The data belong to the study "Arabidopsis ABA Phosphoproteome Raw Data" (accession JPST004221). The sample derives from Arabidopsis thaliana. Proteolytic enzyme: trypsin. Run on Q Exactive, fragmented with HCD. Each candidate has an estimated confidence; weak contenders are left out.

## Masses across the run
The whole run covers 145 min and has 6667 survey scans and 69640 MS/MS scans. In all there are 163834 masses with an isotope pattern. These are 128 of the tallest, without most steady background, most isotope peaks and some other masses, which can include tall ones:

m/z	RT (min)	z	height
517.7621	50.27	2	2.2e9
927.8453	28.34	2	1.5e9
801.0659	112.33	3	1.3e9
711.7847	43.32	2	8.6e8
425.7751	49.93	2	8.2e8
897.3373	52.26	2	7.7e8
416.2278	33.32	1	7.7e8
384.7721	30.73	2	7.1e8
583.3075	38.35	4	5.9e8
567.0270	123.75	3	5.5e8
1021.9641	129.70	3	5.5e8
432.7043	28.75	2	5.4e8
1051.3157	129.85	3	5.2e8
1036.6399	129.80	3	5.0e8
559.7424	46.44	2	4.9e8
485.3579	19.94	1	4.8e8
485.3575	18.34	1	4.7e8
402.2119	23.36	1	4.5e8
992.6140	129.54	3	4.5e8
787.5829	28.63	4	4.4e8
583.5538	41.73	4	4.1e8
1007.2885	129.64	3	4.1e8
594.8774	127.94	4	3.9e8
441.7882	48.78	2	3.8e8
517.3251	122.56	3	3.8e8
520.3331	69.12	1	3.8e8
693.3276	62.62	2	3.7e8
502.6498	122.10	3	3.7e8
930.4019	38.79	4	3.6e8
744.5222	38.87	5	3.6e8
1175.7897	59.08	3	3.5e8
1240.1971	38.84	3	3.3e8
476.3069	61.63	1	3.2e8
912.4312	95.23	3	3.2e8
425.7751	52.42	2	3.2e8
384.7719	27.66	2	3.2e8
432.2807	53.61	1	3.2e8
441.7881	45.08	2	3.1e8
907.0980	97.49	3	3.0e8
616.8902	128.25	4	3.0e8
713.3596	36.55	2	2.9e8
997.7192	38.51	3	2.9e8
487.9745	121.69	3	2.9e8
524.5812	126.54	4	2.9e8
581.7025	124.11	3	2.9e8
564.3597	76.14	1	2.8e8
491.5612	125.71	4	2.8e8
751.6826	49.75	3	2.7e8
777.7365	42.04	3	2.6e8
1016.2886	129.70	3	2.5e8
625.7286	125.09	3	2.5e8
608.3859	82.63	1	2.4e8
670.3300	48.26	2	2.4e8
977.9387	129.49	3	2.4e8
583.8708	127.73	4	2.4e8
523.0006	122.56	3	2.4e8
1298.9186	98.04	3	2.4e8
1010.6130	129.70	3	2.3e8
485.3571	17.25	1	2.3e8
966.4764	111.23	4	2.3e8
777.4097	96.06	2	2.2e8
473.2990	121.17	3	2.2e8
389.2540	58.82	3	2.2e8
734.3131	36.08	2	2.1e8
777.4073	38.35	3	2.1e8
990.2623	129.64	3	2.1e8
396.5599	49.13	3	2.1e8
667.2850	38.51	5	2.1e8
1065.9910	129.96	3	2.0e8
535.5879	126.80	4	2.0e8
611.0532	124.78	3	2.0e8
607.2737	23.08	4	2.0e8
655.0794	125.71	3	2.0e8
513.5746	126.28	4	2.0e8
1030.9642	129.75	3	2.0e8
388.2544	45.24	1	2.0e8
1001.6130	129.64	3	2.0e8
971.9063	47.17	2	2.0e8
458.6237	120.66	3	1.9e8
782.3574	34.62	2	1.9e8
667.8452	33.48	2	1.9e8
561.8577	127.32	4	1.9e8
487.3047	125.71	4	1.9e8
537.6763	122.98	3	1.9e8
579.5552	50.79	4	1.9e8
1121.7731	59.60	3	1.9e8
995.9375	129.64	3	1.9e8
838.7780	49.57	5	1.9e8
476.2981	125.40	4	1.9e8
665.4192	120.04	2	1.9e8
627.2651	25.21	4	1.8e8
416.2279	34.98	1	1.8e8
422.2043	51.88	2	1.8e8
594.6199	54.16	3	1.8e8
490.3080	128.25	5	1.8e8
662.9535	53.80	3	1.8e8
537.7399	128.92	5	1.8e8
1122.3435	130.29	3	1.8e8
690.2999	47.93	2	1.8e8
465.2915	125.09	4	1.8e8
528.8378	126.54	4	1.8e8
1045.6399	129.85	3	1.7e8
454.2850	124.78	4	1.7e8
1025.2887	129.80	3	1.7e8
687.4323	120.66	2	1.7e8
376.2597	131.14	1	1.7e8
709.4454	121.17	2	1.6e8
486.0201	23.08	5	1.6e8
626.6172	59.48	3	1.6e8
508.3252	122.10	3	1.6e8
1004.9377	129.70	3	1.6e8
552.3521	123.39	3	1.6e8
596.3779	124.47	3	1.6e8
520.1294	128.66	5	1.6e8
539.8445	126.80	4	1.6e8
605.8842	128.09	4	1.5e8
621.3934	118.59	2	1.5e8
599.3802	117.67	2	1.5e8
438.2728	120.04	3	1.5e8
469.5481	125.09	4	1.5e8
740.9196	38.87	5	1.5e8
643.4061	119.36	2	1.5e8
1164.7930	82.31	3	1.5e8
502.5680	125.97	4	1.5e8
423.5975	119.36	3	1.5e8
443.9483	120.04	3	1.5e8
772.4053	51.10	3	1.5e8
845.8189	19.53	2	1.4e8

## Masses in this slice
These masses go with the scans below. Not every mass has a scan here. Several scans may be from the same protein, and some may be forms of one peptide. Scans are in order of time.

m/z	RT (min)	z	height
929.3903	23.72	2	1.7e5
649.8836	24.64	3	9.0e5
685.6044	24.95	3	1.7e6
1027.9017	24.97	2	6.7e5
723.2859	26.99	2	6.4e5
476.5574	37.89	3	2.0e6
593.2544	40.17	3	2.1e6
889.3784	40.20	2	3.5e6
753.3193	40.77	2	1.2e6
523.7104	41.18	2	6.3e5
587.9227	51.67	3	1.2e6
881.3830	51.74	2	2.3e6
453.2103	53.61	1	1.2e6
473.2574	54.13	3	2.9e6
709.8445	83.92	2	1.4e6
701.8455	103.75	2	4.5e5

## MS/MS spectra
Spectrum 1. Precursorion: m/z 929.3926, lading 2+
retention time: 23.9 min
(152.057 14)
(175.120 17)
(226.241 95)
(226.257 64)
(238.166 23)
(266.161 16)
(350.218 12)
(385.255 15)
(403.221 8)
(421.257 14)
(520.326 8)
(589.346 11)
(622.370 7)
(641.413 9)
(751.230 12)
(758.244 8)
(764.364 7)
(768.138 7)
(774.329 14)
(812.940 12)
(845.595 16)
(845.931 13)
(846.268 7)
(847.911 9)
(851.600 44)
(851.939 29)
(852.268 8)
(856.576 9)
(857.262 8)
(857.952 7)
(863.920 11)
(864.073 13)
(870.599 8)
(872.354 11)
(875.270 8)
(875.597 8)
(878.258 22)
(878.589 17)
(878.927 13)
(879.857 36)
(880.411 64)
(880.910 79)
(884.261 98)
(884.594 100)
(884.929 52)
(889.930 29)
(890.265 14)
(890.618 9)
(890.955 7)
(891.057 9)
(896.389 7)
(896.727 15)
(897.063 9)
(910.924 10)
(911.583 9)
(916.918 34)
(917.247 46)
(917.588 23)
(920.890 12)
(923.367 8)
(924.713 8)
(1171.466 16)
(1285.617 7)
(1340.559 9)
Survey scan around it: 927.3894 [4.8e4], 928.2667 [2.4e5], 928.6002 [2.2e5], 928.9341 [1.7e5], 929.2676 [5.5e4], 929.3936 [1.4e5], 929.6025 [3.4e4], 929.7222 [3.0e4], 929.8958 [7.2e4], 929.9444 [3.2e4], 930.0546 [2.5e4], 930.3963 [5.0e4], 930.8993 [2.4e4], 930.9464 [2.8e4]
Assignment: IVHAVS(+79.97)PSDHSNDEDR (90%)
Peak identities:
175.120  y1
350.218  b3
421.257  b4
520.326  b5
589.346  b6-H3PO4
774.329  y14-H3PO4²⁺
872.354  y7
880.411  precursor-H3PO4²⁺
880.910  precursor-H3PO4²⁺+i
920.890  precursor-NH3²⁺
1171.466  y10

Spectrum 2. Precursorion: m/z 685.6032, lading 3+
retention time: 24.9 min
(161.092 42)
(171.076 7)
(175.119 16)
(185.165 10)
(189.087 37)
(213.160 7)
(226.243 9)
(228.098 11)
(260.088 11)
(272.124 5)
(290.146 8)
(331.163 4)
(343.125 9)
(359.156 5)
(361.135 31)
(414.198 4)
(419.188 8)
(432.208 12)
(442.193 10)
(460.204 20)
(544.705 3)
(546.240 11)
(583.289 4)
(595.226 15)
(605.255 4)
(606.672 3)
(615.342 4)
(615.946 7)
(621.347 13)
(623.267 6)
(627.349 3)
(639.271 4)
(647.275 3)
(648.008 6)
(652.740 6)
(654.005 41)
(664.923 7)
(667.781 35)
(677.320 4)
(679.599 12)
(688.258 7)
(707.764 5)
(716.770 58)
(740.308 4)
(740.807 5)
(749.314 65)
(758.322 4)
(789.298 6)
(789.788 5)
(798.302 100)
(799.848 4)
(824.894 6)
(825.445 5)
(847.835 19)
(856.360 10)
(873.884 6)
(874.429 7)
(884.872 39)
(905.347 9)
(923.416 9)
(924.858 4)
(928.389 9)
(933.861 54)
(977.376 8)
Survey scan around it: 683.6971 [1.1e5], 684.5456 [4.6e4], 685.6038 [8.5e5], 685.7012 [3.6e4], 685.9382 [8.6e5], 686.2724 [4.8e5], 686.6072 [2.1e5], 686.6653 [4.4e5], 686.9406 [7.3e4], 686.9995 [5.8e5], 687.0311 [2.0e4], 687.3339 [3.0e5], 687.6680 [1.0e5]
Assignment: TSGDVYGADTGSSRS(+79.97)DEDR (45%); TSGDVYGADTGSS(+79.97)RSDEDR (30%); TSGDVYGADTGS(+79.97)SRSDEDR (20%)
Peak identities (top candidate):
161.092  a2
171.076  b2-H2O
175.119  y1
189.087  b2
228.098  b3-H2O
260.088  int SGD
272.124  int GDV
290.146  y2
343.125  b4-H2O
359.156  int SGDV
361.135  b4
419.188  y3
432.208  a5
442.193  b5-H2O
460.204  b5
544.705  y9²⁺
546.240  y10-H3PO4²⁺
595.226  y10²⁺
605.255  b6-H2O
623.267  b6
639.271  y12-H3PO4²⁺
652.740  y11²⁺
667.781  y13-H3PO4²⁺
679.599  precursor-H2O³⁺
688.258  y12²⁺
707.764  y13-H2O²⁺
716.770  y13²⁺
749.314  y14-H3PO4²⁺
789.298  y14-H2O²⁺
789.788  y14-NH3²⁺
798.302  y14²⁺
847.835  y15²⁺
856.360  y16-H3PO4²⁺
884.872  y17-H3PO4²⁺
905.347  y16²⁺
924.858  y17-H2O²⁺
928.389  y18-H3PO4²⁺
933.861  y17²⁺
977.376  y18²⁺

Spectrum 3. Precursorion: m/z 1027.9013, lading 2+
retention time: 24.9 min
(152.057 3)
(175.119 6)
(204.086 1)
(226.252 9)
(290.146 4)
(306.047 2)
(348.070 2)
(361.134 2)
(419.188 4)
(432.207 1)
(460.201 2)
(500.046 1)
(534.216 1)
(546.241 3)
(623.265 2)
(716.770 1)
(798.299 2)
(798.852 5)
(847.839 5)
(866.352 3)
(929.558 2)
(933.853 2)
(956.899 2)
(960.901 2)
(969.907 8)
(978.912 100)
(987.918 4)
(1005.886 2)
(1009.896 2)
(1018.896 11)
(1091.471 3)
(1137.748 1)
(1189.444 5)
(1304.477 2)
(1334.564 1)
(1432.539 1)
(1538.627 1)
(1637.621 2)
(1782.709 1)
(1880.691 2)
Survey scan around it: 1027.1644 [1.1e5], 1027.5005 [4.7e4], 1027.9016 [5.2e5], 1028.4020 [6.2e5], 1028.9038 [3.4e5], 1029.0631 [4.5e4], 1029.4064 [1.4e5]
Assignment: TSGDVYGADTGSSRS(+79.97)DEDR (30%); TSGDVYGADTGSS(+79.97)RSDEDR (30%); TSGDVYGADTGS(+79.97)SRSDEDR (25%); TSGDVYGADT(+79.97)GSSRSDEDR (10%)
Peak identities (top candidate):
175.119  y1
290.146  y2
361.134  b4
419.188  y3
432.207  a5
460.201  b5
534.216  y4
546.241  y10-H3PO4²⁺
623.265  b6
716.770  y13²⁺
798.299  y14²⁺
798.852  y15-H3PO4²⁺
847.839  y15²⁺
866.352  b9
933.853  y17²⁺
978.912  precursor-H3PO4²⁺
1018.896  precursor-H2O²⁺
1091.471  y10-H3PO4
1189.444  y10
1304.477  y11
1334.564  y13-H3PO4
1432.539  y13
1538.627  b16-H3PO4
1782.709  b18-H3PO4
1880.691  b18

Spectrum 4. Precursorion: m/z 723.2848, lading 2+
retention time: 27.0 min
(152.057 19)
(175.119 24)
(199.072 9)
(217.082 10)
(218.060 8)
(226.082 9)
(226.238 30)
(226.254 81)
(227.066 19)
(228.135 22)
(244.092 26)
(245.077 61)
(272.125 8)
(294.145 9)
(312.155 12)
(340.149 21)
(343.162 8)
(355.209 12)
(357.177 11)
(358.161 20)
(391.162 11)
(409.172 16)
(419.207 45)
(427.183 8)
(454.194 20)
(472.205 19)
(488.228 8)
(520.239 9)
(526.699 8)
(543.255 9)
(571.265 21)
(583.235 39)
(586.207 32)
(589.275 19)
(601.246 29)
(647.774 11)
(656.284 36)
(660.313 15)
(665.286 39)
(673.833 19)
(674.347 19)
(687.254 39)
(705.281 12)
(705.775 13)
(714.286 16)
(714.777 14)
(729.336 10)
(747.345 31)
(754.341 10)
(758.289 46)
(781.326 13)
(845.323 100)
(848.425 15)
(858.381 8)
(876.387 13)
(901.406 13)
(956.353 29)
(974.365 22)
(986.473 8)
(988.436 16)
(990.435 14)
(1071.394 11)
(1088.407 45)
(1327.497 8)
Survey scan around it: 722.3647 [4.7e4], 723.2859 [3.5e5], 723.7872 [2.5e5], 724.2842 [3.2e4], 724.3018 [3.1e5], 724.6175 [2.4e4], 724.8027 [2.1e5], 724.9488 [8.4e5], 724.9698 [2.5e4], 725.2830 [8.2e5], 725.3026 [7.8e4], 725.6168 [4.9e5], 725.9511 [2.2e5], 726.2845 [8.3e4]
Assignment: EDLNESATS(+79.97)PM(+15.99)R (99%)
Peak identities:
175.119  y1
217.082  a2
226.082  int NE-H2O
227.066  b2-H2O
228.135  int LN
244.092  int NE
245.077  b2
340.149  b3-H2O
343.162  int DLN
355.209  y3-CH4SO
357.177  int LNE
358.161  b3
419.207  y3
454.194  b4-H2O
472.205  b4
488.228  y4-H3PO4
583.235  b5-H2O
586.207  y4
589.275  y5-H3PO4
601.246  b5
660.313  y6-H3PO4
687.254  y5
714.286  precursor-H2O²⁺
714.777  precursor-NH3²⁺
747.345  y7-H3PO4
758.289  y6
781.326  y7-CH4SO
845.323  y7
876.387  y8-H3PO4
956.353  y8-H2O
974.365  y8
990.435  y9-H3PO4
1088.407  y9

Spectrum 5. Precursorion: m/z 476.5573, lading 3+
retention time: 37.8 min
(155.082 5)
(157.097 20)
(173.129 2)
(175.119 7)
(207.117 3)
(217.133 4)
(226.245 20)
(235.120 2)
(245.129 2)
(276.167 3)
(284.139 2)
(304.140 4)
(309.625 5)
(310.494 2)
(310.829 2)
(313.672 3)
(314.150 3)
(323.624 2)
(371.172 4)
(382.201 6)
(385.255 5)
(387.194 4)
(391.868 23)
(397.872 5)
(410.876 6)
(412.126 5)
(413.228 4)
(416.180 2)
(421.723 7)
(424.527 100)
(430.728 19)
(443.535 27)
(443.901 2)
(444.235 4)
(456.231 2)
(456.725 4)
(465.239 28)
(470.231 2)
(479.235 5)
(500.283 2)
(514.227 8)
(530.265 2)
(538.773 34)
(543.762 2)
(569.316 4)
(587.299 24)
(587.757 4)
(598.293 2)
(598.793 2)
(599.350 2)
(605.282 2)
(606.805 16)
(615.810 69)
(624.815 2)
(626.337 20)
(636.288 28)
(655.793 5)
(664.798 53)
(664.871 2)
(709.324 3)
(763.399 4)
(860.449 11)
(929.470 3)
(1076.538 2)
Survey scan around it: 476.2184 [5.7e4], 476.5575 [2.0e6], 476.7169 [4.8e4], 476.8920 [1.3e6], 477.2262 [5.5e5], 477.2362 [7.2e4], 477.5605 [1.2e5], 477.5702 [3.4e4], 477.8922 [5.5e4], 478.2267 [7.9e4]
Assignment: VGPFS(+79.97)PHGGVHTR (99%)
Peak identities:
155.082  int GP
157.097  b2
175.119  y1
207.117  y3²⁺
217.133  int PF-CO
235.120  int PH
245.129  int PF
276.167  y2
313.672  y6²⁺
382.201  y7²⁺
412.126  int PFS(+79.97)
413.228  y3
421.723  y8-H2O²⁺
424.527  y11³⁺
430.728  y8²⁺
443.535  y12³⁺
443.901  precursor-H3PO4³⁺
465.239  y9-H3PO4²⁺
514.227  y9²⁺
538.773  y10-H3PO4²⁺
569.316  y5
587.299  y11-H3PO4²⁺
587.757  y10²⁺
615.810  y12-H3PO4²⁺
626.337  y6
636.288  y11²⁺
655.793  y12-H2O²⁺
664.798  y12²⁺
763.399  y7
860.449  y8
929.470  y9-H3PO4
1076.538  y10-H3PO4

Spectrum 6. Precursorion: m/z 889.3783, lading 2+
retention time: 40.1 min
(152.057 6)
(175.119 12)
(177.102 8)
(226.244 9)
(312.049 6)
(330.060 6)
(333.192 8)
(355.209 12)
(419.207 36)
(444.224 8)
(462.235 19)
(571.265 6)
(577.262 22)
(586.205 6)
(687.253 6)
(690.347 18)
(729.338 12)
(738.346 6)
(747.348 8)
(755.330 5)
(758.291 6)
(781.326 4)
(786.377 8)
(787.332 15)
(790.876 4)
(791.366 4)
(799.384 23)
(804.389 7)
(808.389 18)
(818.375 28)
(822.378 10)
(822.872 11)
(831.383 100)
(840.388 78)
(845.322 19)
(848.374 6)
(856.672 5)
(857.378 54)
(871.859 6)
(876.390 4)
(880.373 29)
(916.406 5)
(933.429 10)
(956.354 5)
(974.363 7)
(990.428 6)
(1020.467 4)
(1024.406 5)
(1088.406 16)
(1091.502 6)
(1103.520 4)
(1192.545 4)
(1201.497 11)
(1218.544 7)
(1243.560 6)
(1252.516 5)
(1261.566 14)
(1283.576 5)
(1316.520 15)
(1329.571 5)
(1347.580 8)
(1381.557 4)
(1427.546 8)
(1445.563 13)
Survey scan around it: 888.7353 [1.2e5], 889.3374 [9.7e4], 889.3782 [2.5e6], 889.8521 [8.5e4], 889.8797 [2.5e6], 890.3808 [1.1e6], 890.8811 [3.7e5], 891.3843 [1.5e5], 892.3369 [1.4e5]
Compared with scan 4, the neutral mass is about 332.19 Da heavier. The peaks in common include that scan's y1, y3, y4, y5, y6, y7, y8 and y9. Moved by the same mass: that scan's b2 to 577.262 (b5 here), b3 to 690.347 (b6 here), b4 to 804.389 (b7 here), b5 to 933.429 (b8 here).
Assignment: GFKEDLNESATS(+79.97)PM(+15.99)R (99%)
Peak identities:
175.119  y1
177.102  a2
333.192  b3
355.209  y3-CH4SO
419.207  y3
444.224  b4-H2O
462.235  b4
577.262  b5
586.205  y4
687.253  y5
690.347  b6
738.346  y13-H3PO4²⁺
747.348  y7-H3PO4
755.330  y13-CH4SO²⁺
758.291  y6
781.326  y7-CH4SO
786.377  b7-H2O
787.332  y13²⁺
804.389  b7
840.388  precursor-H3PO4²⁺
845.322  y7
857.378  precursor-CH4SO²⁺
876.390  y8-H3PO4
880.373  precursor-H2O²⁺
916.406  b8-NH3
933.429  b8
956.354  y8-H2O
974.363  y8
990.428  y9-H3PO4
1020.467  b9
1024.406  y9-CH4SO
1088.406  y9
1091.502  b10
1103.520  y10-H3PO4
1192.545  b11
1201.497  y10
1218.544  y11-H3PO4
1252.516  y11-CH4SO
1261.566  b12-H3PO4
1316.520  y11
1347.580  y12-H3PO4
1381.557  y12-CH4SO
1427.546  y12-H2O
1445.563  y12

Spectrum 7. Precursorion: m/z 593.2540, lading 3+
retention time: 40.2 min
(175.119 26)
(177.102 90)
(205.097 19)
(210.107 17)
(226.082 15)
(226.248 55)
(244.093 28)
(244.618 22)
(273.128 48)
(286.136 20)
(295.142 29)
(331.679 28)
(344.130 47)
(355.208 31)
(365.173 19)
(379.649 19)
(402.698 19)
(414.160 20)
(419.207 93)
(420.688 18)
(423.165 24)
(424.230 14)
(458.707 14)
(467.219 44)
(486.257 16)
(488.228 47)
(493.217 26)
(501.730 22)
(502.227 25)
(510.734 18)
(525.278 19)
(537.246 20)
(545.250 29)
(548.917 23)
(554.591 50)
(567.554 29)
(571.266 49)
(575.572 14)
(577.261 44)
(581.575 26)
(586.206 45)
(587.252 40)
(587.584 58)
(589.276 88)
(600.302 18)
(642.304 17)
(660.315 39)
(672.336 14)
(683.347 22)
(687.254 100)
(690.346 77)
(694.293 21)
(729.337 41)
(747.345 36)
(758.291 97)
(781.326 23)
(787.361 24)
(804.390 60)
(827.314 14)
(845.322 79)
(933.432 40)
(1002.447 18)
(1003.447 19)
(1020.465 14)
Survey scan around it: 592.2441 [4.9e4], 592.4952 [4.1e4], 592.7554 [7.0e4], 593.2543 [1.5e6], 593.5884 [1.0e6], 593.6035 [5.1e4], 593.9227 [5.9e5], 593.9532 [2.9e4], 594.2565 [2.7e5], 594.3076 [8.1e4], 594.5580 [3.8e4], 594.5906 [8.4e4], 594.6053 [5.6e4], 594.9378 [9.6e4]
Same neutral mass as scan 6, in a different charge state and at about the same time. The peaks in common include scan 6's b8, b9, y1, y3, y4, y5, y6 and y7.
Assignment: GFKEDLNESATS(+79.97)PM(+15.99)R (99%)
Peak identities:
175.119  y1
177.102  a2
205.097  b2
210.107  y3²⁺
226.082  int NE-H2O
244.093  int NE
244.618  y4-H3PO4²⁺
295.142  y5-H3PO4²⁺
344.130  y5²⁺
355.208  y3-CH4SO
379.649  y6²⁺
402.698  b7²⁺
414.160  y7-H2O²⁺
419.207  y3
423.165  y7²⁺
458.707  b8-NH3²⁺
467.219  b8²⁺
486.257  int KEDL
488.228  y4-H3PO4
501.730  b9-H2O²⁺
502.227  b9-NH3²⁺
510.734  b9²⁺
537.246  b10-H2O²⁺
577.261  b5
586.206  y4
587.252  precursor-H2O³⁺
587.584  precursor-NH3³⁺
589.276  y5-H3PO4
660.315  y6-H3PO4
672.336  b6-H2O
687.254  y5
690.346  b6
694.293  y6-CH4SO
747.345  y7-H3PO4
758.291  y6
781.326  y7-CH4SO
787.361  b7-NH3
804.390  b7
827.314  y7-H2O
845.322  y7
933.432  b8
1002.447  b9-H2O
1003.447  b9-H2O+i
1020.465  b9

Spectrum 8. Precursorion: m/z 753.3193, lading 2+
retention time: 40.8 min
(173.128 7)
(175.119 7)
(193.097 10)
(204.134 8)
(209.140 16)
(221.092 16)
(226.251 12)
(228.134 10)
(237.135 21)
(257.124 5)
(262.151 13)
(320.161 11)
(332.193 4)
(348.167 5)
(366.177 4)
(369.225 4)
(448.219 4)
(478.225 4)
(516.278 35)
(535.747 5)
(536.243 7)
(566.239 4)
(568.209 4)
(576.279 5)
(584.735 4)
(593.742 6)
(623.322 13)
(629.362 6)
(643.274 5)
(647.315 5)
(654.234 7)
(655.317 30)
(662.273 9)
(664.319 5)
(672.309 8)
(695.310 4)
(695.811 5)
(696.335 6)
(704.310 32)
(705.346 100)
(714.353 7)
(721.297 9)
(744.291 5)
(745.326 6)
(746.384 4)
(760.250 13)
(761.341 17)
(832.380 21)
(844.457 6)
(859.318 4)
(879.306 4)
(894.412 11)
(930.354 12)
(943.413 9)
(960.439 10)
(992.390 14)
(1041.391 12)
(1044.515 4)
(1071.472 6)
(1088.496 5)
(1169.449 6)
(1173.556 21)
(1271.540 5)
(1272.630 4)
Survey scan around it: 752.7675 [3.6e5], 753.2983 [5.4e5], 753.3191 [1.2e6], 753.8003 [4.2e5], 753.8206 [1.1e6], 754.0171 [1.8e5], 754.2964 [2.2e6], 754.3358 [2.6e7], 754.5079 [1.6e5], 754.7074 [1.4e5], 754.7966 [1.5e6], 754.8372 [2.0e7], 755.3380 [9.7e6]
Assignment: GYVQQAVS(+79.97)DTDSR (95%)
Peak identities:
175.119  y1
193.097  a2
221.092  b2
262.151  y2
320.161  b3
448.219  b4
478.225  y4
576.279  b5
584.735  y10-H2O²⁺
593.742  y10²⁺
643.274  y11²⁺
647.315  b6
662.273  y6-H3PO4
746.384  b7
760.250  y6
761.341  y7-H3PO4
832.380  y8-H3PO4
859.318  y7
930.354  y8
960.439  y9-H3PO4
1041.391  y9-NH3
1088.496  y10-H3PO4
1169.449  y10-NH3

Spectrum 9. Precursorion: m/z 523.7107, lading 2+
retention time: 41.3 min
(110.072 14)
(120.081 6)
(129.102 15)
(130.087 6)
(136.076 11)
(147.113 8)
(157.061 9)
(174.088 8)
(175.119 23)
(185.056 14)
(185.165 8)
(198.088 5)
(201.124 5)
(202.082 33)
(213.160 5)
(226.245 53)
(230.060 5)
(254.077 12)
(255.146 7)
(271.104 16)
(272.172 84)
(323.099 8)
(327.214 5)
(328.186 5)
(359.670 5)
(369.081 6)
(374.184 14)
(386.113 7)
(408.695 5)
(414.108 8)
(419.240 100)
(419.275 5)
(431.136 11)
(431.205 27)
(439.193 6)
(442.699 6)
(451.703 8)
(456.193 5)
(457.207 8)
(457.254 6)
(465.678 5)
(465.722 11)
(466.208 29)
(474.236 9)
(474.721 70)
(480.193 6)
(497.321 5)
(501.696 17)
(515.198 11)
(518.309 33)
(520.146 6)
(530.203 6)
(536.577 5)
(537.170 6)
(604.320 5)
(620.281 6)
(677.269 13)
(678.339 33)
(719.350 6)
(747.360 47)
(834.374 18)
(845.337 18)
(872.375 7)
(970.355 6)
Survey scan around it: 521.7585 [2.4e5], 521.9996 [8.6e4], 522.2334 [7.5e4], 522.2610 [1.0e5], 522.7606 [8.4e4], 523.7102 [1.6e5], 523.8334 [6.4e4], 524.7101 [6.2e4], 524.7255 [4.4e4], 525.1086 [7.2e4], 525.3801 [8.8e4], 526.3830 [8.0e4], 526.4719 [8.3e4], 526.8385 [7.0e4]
Assignment: SNS(+79.97)C(+57.02)VFPR (99%)
Peak identities:
120.081  imm(F)
174.088  a2
175.119  y1
185.056  b2-NH3
202.082  b2
255.146  y2-NH3
271.104  b3-H3PO4
272.172  y2
369.081  b3
374.184  y6-H3PO4²⁺
419.240  y3
431.136  b4-H3PO4
431.205  y7-H3PO4²⁺
474.721  precursor-H3PO4²⁺
480.193  y7²⁺
515.198  precursor-NH3²⁺
518.309  y4
530.203  b5-H3PO4
677.269  b6-H3PO4
678.339  y5
747.360  y6-H3PO4
845.337  y6

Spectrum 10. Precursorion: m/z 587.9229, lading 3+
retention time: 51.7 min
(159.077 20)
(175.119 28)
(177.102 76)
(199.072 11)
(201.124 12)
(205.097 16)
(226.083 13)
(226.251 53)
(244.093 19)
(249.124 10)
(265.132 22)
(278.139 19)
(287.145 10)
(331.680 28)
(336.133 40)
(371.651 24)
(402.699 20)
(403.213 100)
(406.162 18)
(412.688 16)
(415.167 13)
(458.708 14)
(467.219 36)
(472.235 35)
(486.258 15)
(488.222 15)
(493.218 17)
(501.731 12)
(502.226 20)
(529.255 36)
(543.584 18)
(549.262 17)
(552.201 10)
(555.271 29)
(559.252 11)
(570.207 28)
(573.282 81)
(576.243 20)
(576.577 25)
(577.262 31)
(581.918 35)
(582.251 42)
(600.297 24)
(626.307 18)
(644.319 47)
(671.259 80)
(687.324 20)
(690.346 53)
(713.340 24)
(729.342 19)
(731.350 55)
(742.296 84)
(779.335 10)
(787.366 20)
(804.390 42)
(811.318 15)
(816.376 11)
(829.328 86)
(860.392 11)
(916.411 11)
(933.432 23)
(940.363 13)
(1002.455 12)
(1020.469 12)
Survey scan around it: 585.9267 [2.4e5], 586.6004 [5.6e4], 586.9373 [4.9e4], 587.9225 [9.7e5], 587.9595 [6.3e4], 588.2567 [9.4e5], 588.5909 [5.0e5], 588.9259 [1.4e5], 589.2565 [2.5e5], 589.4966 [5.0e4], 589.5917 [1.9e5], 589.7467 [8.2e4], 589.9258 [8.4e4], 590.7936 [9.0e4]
Relative to scan 7, this peptide measures about 15.99 Da lighter. The peaks in common include scan 7's b5, b6, b7, b7²⁺, b8, b8²⁺, b9 and y1. Shifted by that mass, divided by the ion's charge: that scan's y3 to 403.213, y4 to 570.207, y5 to 671.259, y5²⁺ to 336.133, y6 to 742.296.
Assignment: GFKEDLNESATS(+79.97)PMR (99%)
Peak identities:
159.077  int SA
175.119  y1
177.102  a2
205.097  b2
226.083  int NE-H2O
244.093  int NE
287.145  y5-H3PO4²⁺
336.133  y5²⁺
371.651  y6²⁺
402.699  b7²⁺
403.213  y3
406.162  y7-H2O²⁺
415.167  y7²⁺
458.708  b8-NH3²⁺
467.219  b8²⁺
472.235  y4-H3PO4
486.258  int KEDL
501.731  b9-H2O²⁺
502.226  b9-NH3²⁺
552.201  y4-H2O
559.252  b5-H2O
570.207  y4
573.282  y5-H3PO4
577.262  b5
581.918  precursor-H2O³⁺
582.251  precursor-NH3³⁺
644.319  y6-H3PO4
671.259  y5
690.346  b6
731.350  y7-H3PO4
742.296  y6
779.335  y13²⁺
787.366  b7-NH3
804.390  b7
811.318  y7-H2O
829.328  y7
860.392  y8-H3PO4
916.411  b8-NH3
933.432  b8
940.363  y8-H2O
1002.455  b9-H2O
1020.469  b9

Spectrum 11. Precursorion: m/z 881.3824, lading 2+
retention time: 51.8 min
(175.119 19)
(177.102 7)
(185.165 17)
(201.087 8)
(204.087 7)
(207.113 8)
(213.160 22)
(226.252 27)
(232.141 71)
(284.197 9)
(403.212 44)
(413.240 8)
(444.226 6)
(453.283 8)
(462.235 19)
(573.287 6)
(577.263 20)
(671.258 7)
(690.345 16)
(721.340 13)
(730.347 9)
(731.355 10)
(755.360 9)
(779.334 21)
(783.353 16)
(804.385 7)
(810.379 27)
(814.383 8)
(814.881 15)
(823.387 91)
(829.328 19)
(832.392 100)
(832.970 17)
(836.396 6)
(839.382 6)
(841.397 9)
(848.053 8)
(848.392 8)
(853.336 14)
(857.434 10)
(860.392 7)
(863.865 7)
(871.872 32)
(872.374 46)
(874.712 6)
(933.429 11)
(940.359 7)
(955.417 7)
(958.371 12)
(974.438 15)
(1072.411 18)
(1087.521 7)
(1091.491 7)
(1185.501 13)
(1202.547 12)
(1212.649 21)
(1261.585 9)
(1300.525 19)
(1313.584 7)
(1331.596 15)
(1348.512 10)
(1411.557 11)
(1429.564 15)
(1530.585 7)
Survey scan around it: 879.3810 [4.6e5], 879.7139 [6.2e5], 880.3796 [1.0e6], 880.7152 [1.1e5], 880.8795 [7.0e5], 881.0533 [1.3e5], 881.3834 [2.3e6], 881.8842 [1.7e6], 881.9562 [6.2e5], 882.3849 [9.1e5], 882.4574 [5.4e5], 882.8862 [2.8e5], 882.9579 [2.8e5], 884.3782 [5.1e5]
The same neutral mass as scan 10, at another charge and at about the same time. The peaks in common include that scan's b6, b7, b8, y1, y3, y5, y7 and y13²⁺.
Assignment: GFKEDLNESATS(+79.97)PMR (95%)
Peak identities:
175.119  y1
177.102  a2
403.212  y3
444.226  b4-H2O
462.235  b4
573.287  y5-H3PO4
577.263  b5
671.258  y5
690.345  b6
730.347  y13-H3PO4²⁺
731.355  y7-H3PO4
779.334  y13²⁺
804.385  b7
829.328  y7
832.392  precursor-H3PO4²⁺
860.392  y8-H3PO4
872.374  precursor-H2O²⁺
933.429  b8
940.359  y8-H2O
958.371  y8
974.438  y9-H3PO4
1072.411  y9
1087.521  y10-H3PO4
1091.491  b10
1185.501  y10
1202.547  y11-H3PO4
1300.525  y11
1331.596  y12-H3PO4
1411.557  y12-H2O
1429.564  y12

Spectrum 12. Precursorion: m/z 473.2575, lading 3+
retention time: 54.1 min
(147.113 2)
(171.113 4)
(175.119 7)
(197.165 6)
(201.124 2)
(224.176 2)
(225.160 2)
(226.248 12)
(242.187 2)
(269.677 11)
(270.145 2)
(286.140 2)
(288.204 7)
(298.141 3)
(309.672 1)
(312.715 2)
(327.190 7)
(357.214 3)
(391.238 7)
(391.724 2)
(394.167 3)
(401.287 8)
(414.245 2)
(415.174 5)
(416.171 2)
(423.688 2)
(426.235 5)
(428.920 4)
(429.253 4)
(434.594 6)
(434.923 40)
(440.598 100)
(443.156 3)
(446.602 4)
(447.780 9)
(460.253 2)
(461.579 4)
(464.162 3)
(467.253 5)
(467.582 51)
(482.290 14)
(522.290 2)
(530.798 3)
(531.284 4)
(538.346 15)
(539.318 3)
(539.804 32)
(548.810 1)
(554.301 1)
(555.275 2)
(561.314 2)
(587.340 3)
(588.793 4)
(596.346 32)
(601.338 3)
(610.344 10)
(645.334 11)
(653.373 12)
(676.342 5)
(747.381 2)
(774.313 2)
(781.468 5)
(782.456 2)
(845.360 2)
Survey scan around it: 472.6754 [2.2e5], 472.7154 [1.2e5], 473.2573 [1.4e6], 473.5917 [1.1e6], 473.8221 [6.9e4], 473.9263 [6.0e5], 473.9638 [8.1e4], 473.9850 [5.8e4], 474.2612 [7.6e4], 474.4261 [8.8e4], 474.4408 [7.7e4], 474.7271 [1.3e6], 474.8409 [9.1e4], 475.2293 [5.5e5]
Assignment: KLDS(+79.97)IKDHLLR (99%)
Peak identities:
175.119  y1
224.176  b2-H2O
225.160  b2-NH3
242.187  b2
269.677  y4²⁺
288.204  y2
327.190  y5²⁺
357.214  b3
391.238  y6²⁺
391.724  b7-H3PO4²⁺
401.287  y3
426.235  b4-H3PO4
440.598  precursor-H3PO4³⁺
447.780  y7²⁺
460.253  b8-H3PO4²⁺
467.253  precursor-H2O³⁺
467.582  precursor-NH3³⁺
482.290  y8-H3PO4²⁺
531.284  y8²⁺
538.346  y4
539.318  b5-H3PO4
539.804  y9-H3PO4²⁺
588.793  y9²⁺
596.346  y10-H3PO4²⁺
645.334  y10²⁺
653.373  y5
747.381  b6-H2O
781.468  y6

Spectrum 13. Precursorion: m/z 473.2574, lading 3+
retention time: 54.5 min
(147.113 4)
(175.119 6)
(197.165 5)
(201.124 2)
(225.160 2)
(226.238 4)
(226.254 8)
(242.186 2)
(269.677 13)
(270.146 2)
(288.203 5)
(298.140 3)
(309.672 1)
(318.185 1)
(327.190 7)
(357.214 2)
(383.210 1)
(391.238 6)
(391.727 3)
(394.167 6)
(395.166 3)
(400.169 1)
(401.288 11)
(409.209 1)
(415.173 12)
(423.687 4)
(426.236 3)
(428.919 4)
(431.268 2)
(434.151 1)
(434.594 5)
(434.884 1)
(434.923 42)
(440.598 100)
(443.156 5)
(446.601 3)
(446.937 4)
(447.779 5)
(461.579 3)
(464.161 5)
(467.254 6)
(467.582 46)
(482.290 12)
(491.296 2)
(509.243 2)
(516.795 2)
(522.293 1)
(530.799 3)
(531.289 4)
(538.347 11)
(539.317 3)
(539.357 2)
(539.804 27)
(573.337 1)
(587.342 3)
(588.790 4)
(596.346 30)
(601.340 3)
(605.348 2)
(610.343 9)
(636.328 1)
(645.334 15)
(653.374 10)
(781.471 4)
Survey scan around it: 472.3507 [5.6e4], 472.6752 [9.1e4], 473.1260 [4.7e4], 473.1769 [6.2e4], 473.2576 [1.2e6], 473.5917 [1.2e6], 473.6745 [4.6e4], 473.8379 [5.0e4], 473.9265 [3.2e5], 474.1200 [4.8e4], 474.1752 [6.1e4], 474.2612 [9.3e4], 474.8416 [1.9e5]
Same precursor as scan 12 and at about the same time. Recurring here: that scan's y4²⁺, y5, y5²⁺, y6, y6²⁺, y7²⁺, y9²⁺ and y10²⁺.
Assignment: KLDS(+79.97)IKDHLLR (99%)
Peak identities:
175.119  y1
225.160  b2-NH3
242.186  b2
269.677  y4²⁺
288.203  y2
318.185  y5-H2O²⁺
327.190  y5²⁺
357.214  b3
391.238  y6²⁺
391.727  b7-H3PO4²⁺
401.288  y3
426.236  b4-H3PO4
440.598  precursor-H3PO4³⁺
447.779  y7²⁺
467.254  precursor-H2O³⁺
467.582  precursor-NH3³⁺
482.290  y8-H3PO4²⁺
509.243  b8²⁺
516.795  b9-H3PO4²⁺
538.347  y4
539.317  b5-H3PO4
539.804  y9-H3PO4²⁺
573.337  b10-H3PO4²⁺
588.790  y9²⁺
596.346  y10-H3PO4²⁺
636.328  y10-H2O²⁺
645.334  y10²⁺
653.374  y5
781.471  y6

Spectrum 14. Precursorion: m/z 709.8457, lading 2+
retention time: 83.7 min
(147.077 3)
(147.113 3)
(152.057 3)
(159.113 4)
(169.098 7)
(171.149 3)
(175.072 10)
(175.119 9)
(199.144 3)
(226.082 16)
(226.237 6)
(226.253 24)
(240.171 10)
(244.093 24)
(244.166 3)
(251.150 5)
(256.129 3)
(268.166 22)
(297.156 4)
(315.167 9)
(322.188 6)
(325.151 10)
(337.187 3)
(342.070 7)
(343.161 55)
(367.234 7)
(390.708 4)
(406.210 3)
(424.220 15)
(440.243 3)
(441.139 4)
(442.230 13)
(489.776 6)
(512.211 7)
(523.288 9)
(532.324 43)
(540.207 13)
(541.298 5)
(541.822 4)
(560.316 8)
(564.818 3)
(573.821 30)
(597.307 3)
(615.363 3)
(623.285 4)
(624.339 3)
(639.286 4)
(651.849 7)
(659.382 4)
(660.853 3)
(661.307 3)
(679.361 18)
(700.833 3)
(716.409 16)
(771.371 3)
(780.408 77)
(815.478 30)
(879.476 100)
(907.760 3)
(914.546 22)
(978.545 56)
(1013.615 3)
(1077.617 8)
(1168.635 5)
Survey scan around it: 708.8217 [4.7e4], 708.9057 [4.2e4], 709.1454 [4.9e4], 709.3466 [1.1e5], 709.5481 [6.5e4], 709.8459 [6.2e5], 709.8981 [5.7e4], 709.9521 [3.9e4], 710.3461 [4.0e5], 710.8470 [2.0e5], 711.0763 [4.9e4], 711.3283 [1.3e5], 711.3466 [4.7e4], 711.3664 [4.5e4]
Assignment: SSS(+79.97)VVVTM(+15.99)PLFR (98%)
Peak identities:
147.077  a2
171.149  int VV-CO
175.072  b2
175.119  y1
199.144  int VV
244.093  b3-H3PO4
322.188  y2
342.070  b3
343.161  b4-H3PO4
390.708  y6²⁺
440.243  y7²⁺
441.139  b4
442.230  b5-H3PO4
489.776  y8²⁺
512.211  a5
532.324  y4
540.207  b5
541.298  b6-H3PO4
573.821  y10-H3PO4²⁺
615.363  y5-CH4SO
660.853  precursor-H3PO4²⁺
679.361  y5
700.833  precursor-H2O²⁺
716.409  y6-CH4SO
780.408  y6
815.478  y7-CH4SO
879.476  y7
914.546  y8-CH4SO
978.545  y8
1013.615  y9-CH4SO
1077.617  y9

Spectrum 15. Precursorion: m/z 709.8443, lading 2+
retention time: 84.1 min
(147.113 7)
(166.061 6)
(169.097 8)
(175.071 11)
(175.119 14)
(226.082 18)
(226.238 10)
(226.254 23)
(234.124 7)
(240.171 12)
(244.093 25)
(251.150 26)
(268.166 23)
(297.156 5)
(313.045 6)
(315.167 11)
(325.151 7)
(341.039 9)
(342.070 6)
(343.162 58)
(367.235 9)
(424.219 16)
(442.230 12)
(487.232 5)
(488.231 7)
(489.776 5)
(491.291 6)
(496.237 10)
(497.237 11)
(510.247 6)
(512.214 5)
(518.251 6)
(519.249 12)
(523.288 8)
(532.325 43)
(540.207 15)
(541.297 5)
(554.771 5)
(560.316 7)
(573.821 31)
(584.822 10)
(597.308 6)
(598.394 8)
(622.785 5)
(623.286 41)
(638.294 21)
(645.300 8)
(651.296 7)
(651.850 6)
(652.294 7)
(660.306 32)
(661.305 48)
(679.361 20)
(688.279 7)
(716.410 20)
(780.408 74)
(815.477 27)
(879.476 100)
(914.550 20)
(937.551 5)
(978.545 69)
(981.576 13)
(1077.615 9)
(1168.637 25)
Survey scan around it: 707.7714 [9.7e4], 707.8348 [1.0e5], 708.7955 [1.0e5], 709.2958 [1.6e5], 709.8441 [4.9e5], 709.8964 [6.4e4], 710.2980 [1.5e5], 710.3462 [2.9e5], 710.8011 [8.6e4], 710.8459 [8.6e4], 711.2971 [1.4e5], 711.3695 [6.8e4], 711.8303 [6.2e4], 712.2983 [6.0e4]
Same precursor as scan 14 and at about the same time. The peaks in common include that scan's y1, y4, y5, y6, y7, y8, y8²⁺ and y9.
Assignment: SSS(+79.97)VVVTM(+15.99)PLFR (95%)
Peak identities:
175.071  b2
175.119  y1
244.093  b3-H3PO4
342.070  b3
343.162  b4-H3PO4
442.230  b5-H3PO4
489.776  y8²⁺
512.214  a5
532.325  y4
540.207  b5
541.297  b6-H3PO4
573.821  y10-H3PO4²⁺
679.361  y5
716.410  y6-CH4SO
780.408  y6
815.477  y7-CH4SO
879.476  y7
914.550  y8-CH4SO
978.545  y8
1077.615  y9

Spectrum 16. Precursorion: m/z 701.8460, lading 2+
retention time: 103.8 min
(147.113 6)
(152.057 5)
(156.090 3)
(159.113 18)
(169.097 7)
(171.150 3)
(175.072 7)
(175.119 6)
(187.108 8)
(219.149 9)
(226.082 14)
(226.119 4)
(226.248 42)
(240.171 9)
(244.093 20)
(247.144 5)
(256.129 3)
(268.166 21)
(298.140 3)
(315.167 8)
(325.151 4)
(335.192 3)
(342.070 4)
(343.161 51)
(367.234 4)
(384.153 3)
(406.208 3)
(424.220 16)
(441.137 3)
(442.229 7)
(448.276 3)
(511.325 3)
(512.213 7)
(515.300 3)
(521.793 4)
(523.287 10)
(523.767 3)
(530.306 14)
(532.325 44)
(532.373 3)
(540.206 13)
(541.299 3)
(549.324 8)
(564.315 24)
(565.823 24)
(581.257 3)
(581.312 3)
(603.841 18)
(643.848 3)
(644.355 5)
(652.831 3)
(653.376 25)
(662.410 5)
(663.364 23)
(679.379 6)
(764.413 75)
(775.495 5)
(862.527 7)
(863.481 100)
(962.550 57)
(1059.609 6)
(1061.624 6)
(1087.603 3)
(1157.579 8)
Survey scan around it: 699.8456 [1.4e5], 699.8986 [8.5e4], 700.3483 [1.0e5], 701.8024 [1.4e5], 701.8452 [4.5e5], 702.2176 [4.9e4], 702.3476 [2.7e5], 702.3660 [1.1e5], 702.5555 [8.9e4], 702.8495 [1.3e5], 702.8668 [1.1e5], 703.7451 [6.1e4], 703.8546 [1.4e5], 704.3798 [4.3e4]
Relative to scan 15, this peptide measures about 16.00 Da lighter. Recurring here: scan 15's b2, b3, b5, y1 and y4. Moved by the same mass: that scan's y5 to 663.364, y6 to 764.413, y7 to 863.481, y8 to 962.550, y9 to 1061.624.
Assignment: SSS(+79.97)VVVTMPLFR (98%)
Peak identities:
175.072  b2
175.119  y1
244.093  b3-H3PO4
342.070  b3
343.161  b4-H3PO4
441.137  b4
442.229  b5-H3PO4
512.213  a5
515.300  y4-NH3
532.325  y4
540.206  b5
541.299  b6-H3PO4
565.823  y10-H3PO4²⁺
663.364  y5
764.413  y6
863.481  y7
962.550  y8
1061.624  y9

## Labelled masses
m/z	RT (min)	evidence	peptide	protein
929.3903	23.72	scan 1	IVHAVS(+79.97)PSDHSNDEDR	At1g01440 (Q6NQ63)
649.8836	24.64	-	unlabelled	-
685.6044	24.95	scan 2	TSGDVYGADTGSSRS(+79.97)DEDR (site uncertain)	At1g01440 (Q6NQ63)
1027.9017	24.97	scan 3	TSGDVYGADTGSSRS(+79.97)DEDR (site uncertain)	At1g01440 (Q6NQ63)
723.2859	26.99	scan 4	EDLNESATS(+79.97)PM(+15.99)R	At1g01440 (Q6NQ63)
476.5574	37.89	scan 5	VGPFS(+79.97)PHGGVHTR	At1g01440 (Q6NQ63)
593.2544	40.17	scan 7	GFKEDLNESATS(+79.97)PM(+15.99)R	At1g01440 (Q6NQ63)
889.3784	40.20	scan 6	GFKEDLNESATS(+79.97)PM(+15.99)R	At1g01440 (Q6NQ63)
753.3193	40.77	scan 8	GYVQQAVS(+79.97)DTDSR	At1g01440 (Q6NQ63)
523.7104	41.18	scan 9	SNS(+79.97)C(+57.02)VFPR	AFP1
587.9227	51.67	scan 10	GFKEDLNESATS(+79.97)PMR	At1g01440 (Q6NQ63)
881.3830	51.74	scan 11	GFKEDLNESATS(+79.97)PMR	At1g01440 (Q6NQ63)
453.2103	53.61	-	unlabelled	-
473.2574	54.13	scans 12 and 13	KLDS(+79.97)IKDHLLR	At1g01440 (Q6NQ63)
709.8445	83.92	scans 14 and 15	SSS(+79.97)VVVTM(+15.99)PLFR	AFP1
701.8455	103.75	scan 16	SSS(+79.97)VVVTMPLFR	AFP1

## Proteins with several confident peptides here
- Scans 1, 2, 3, 4, 5, 6, 7, 8, 10, 11, 12 and 13: 7 peptides of At1g01440 (At1g01440, Q6NQ63). These scans cover residues 3-36, 91-101, 229-241, 257-269 and 370-385 of its 664 residues.
- Scans 9, 14, 15 and 16: 2 peptides of Ninja-family protein AFP1 (AFP1, Q9LQ98). These scans cover residues 14-21 and 69-80 of its 345 residues.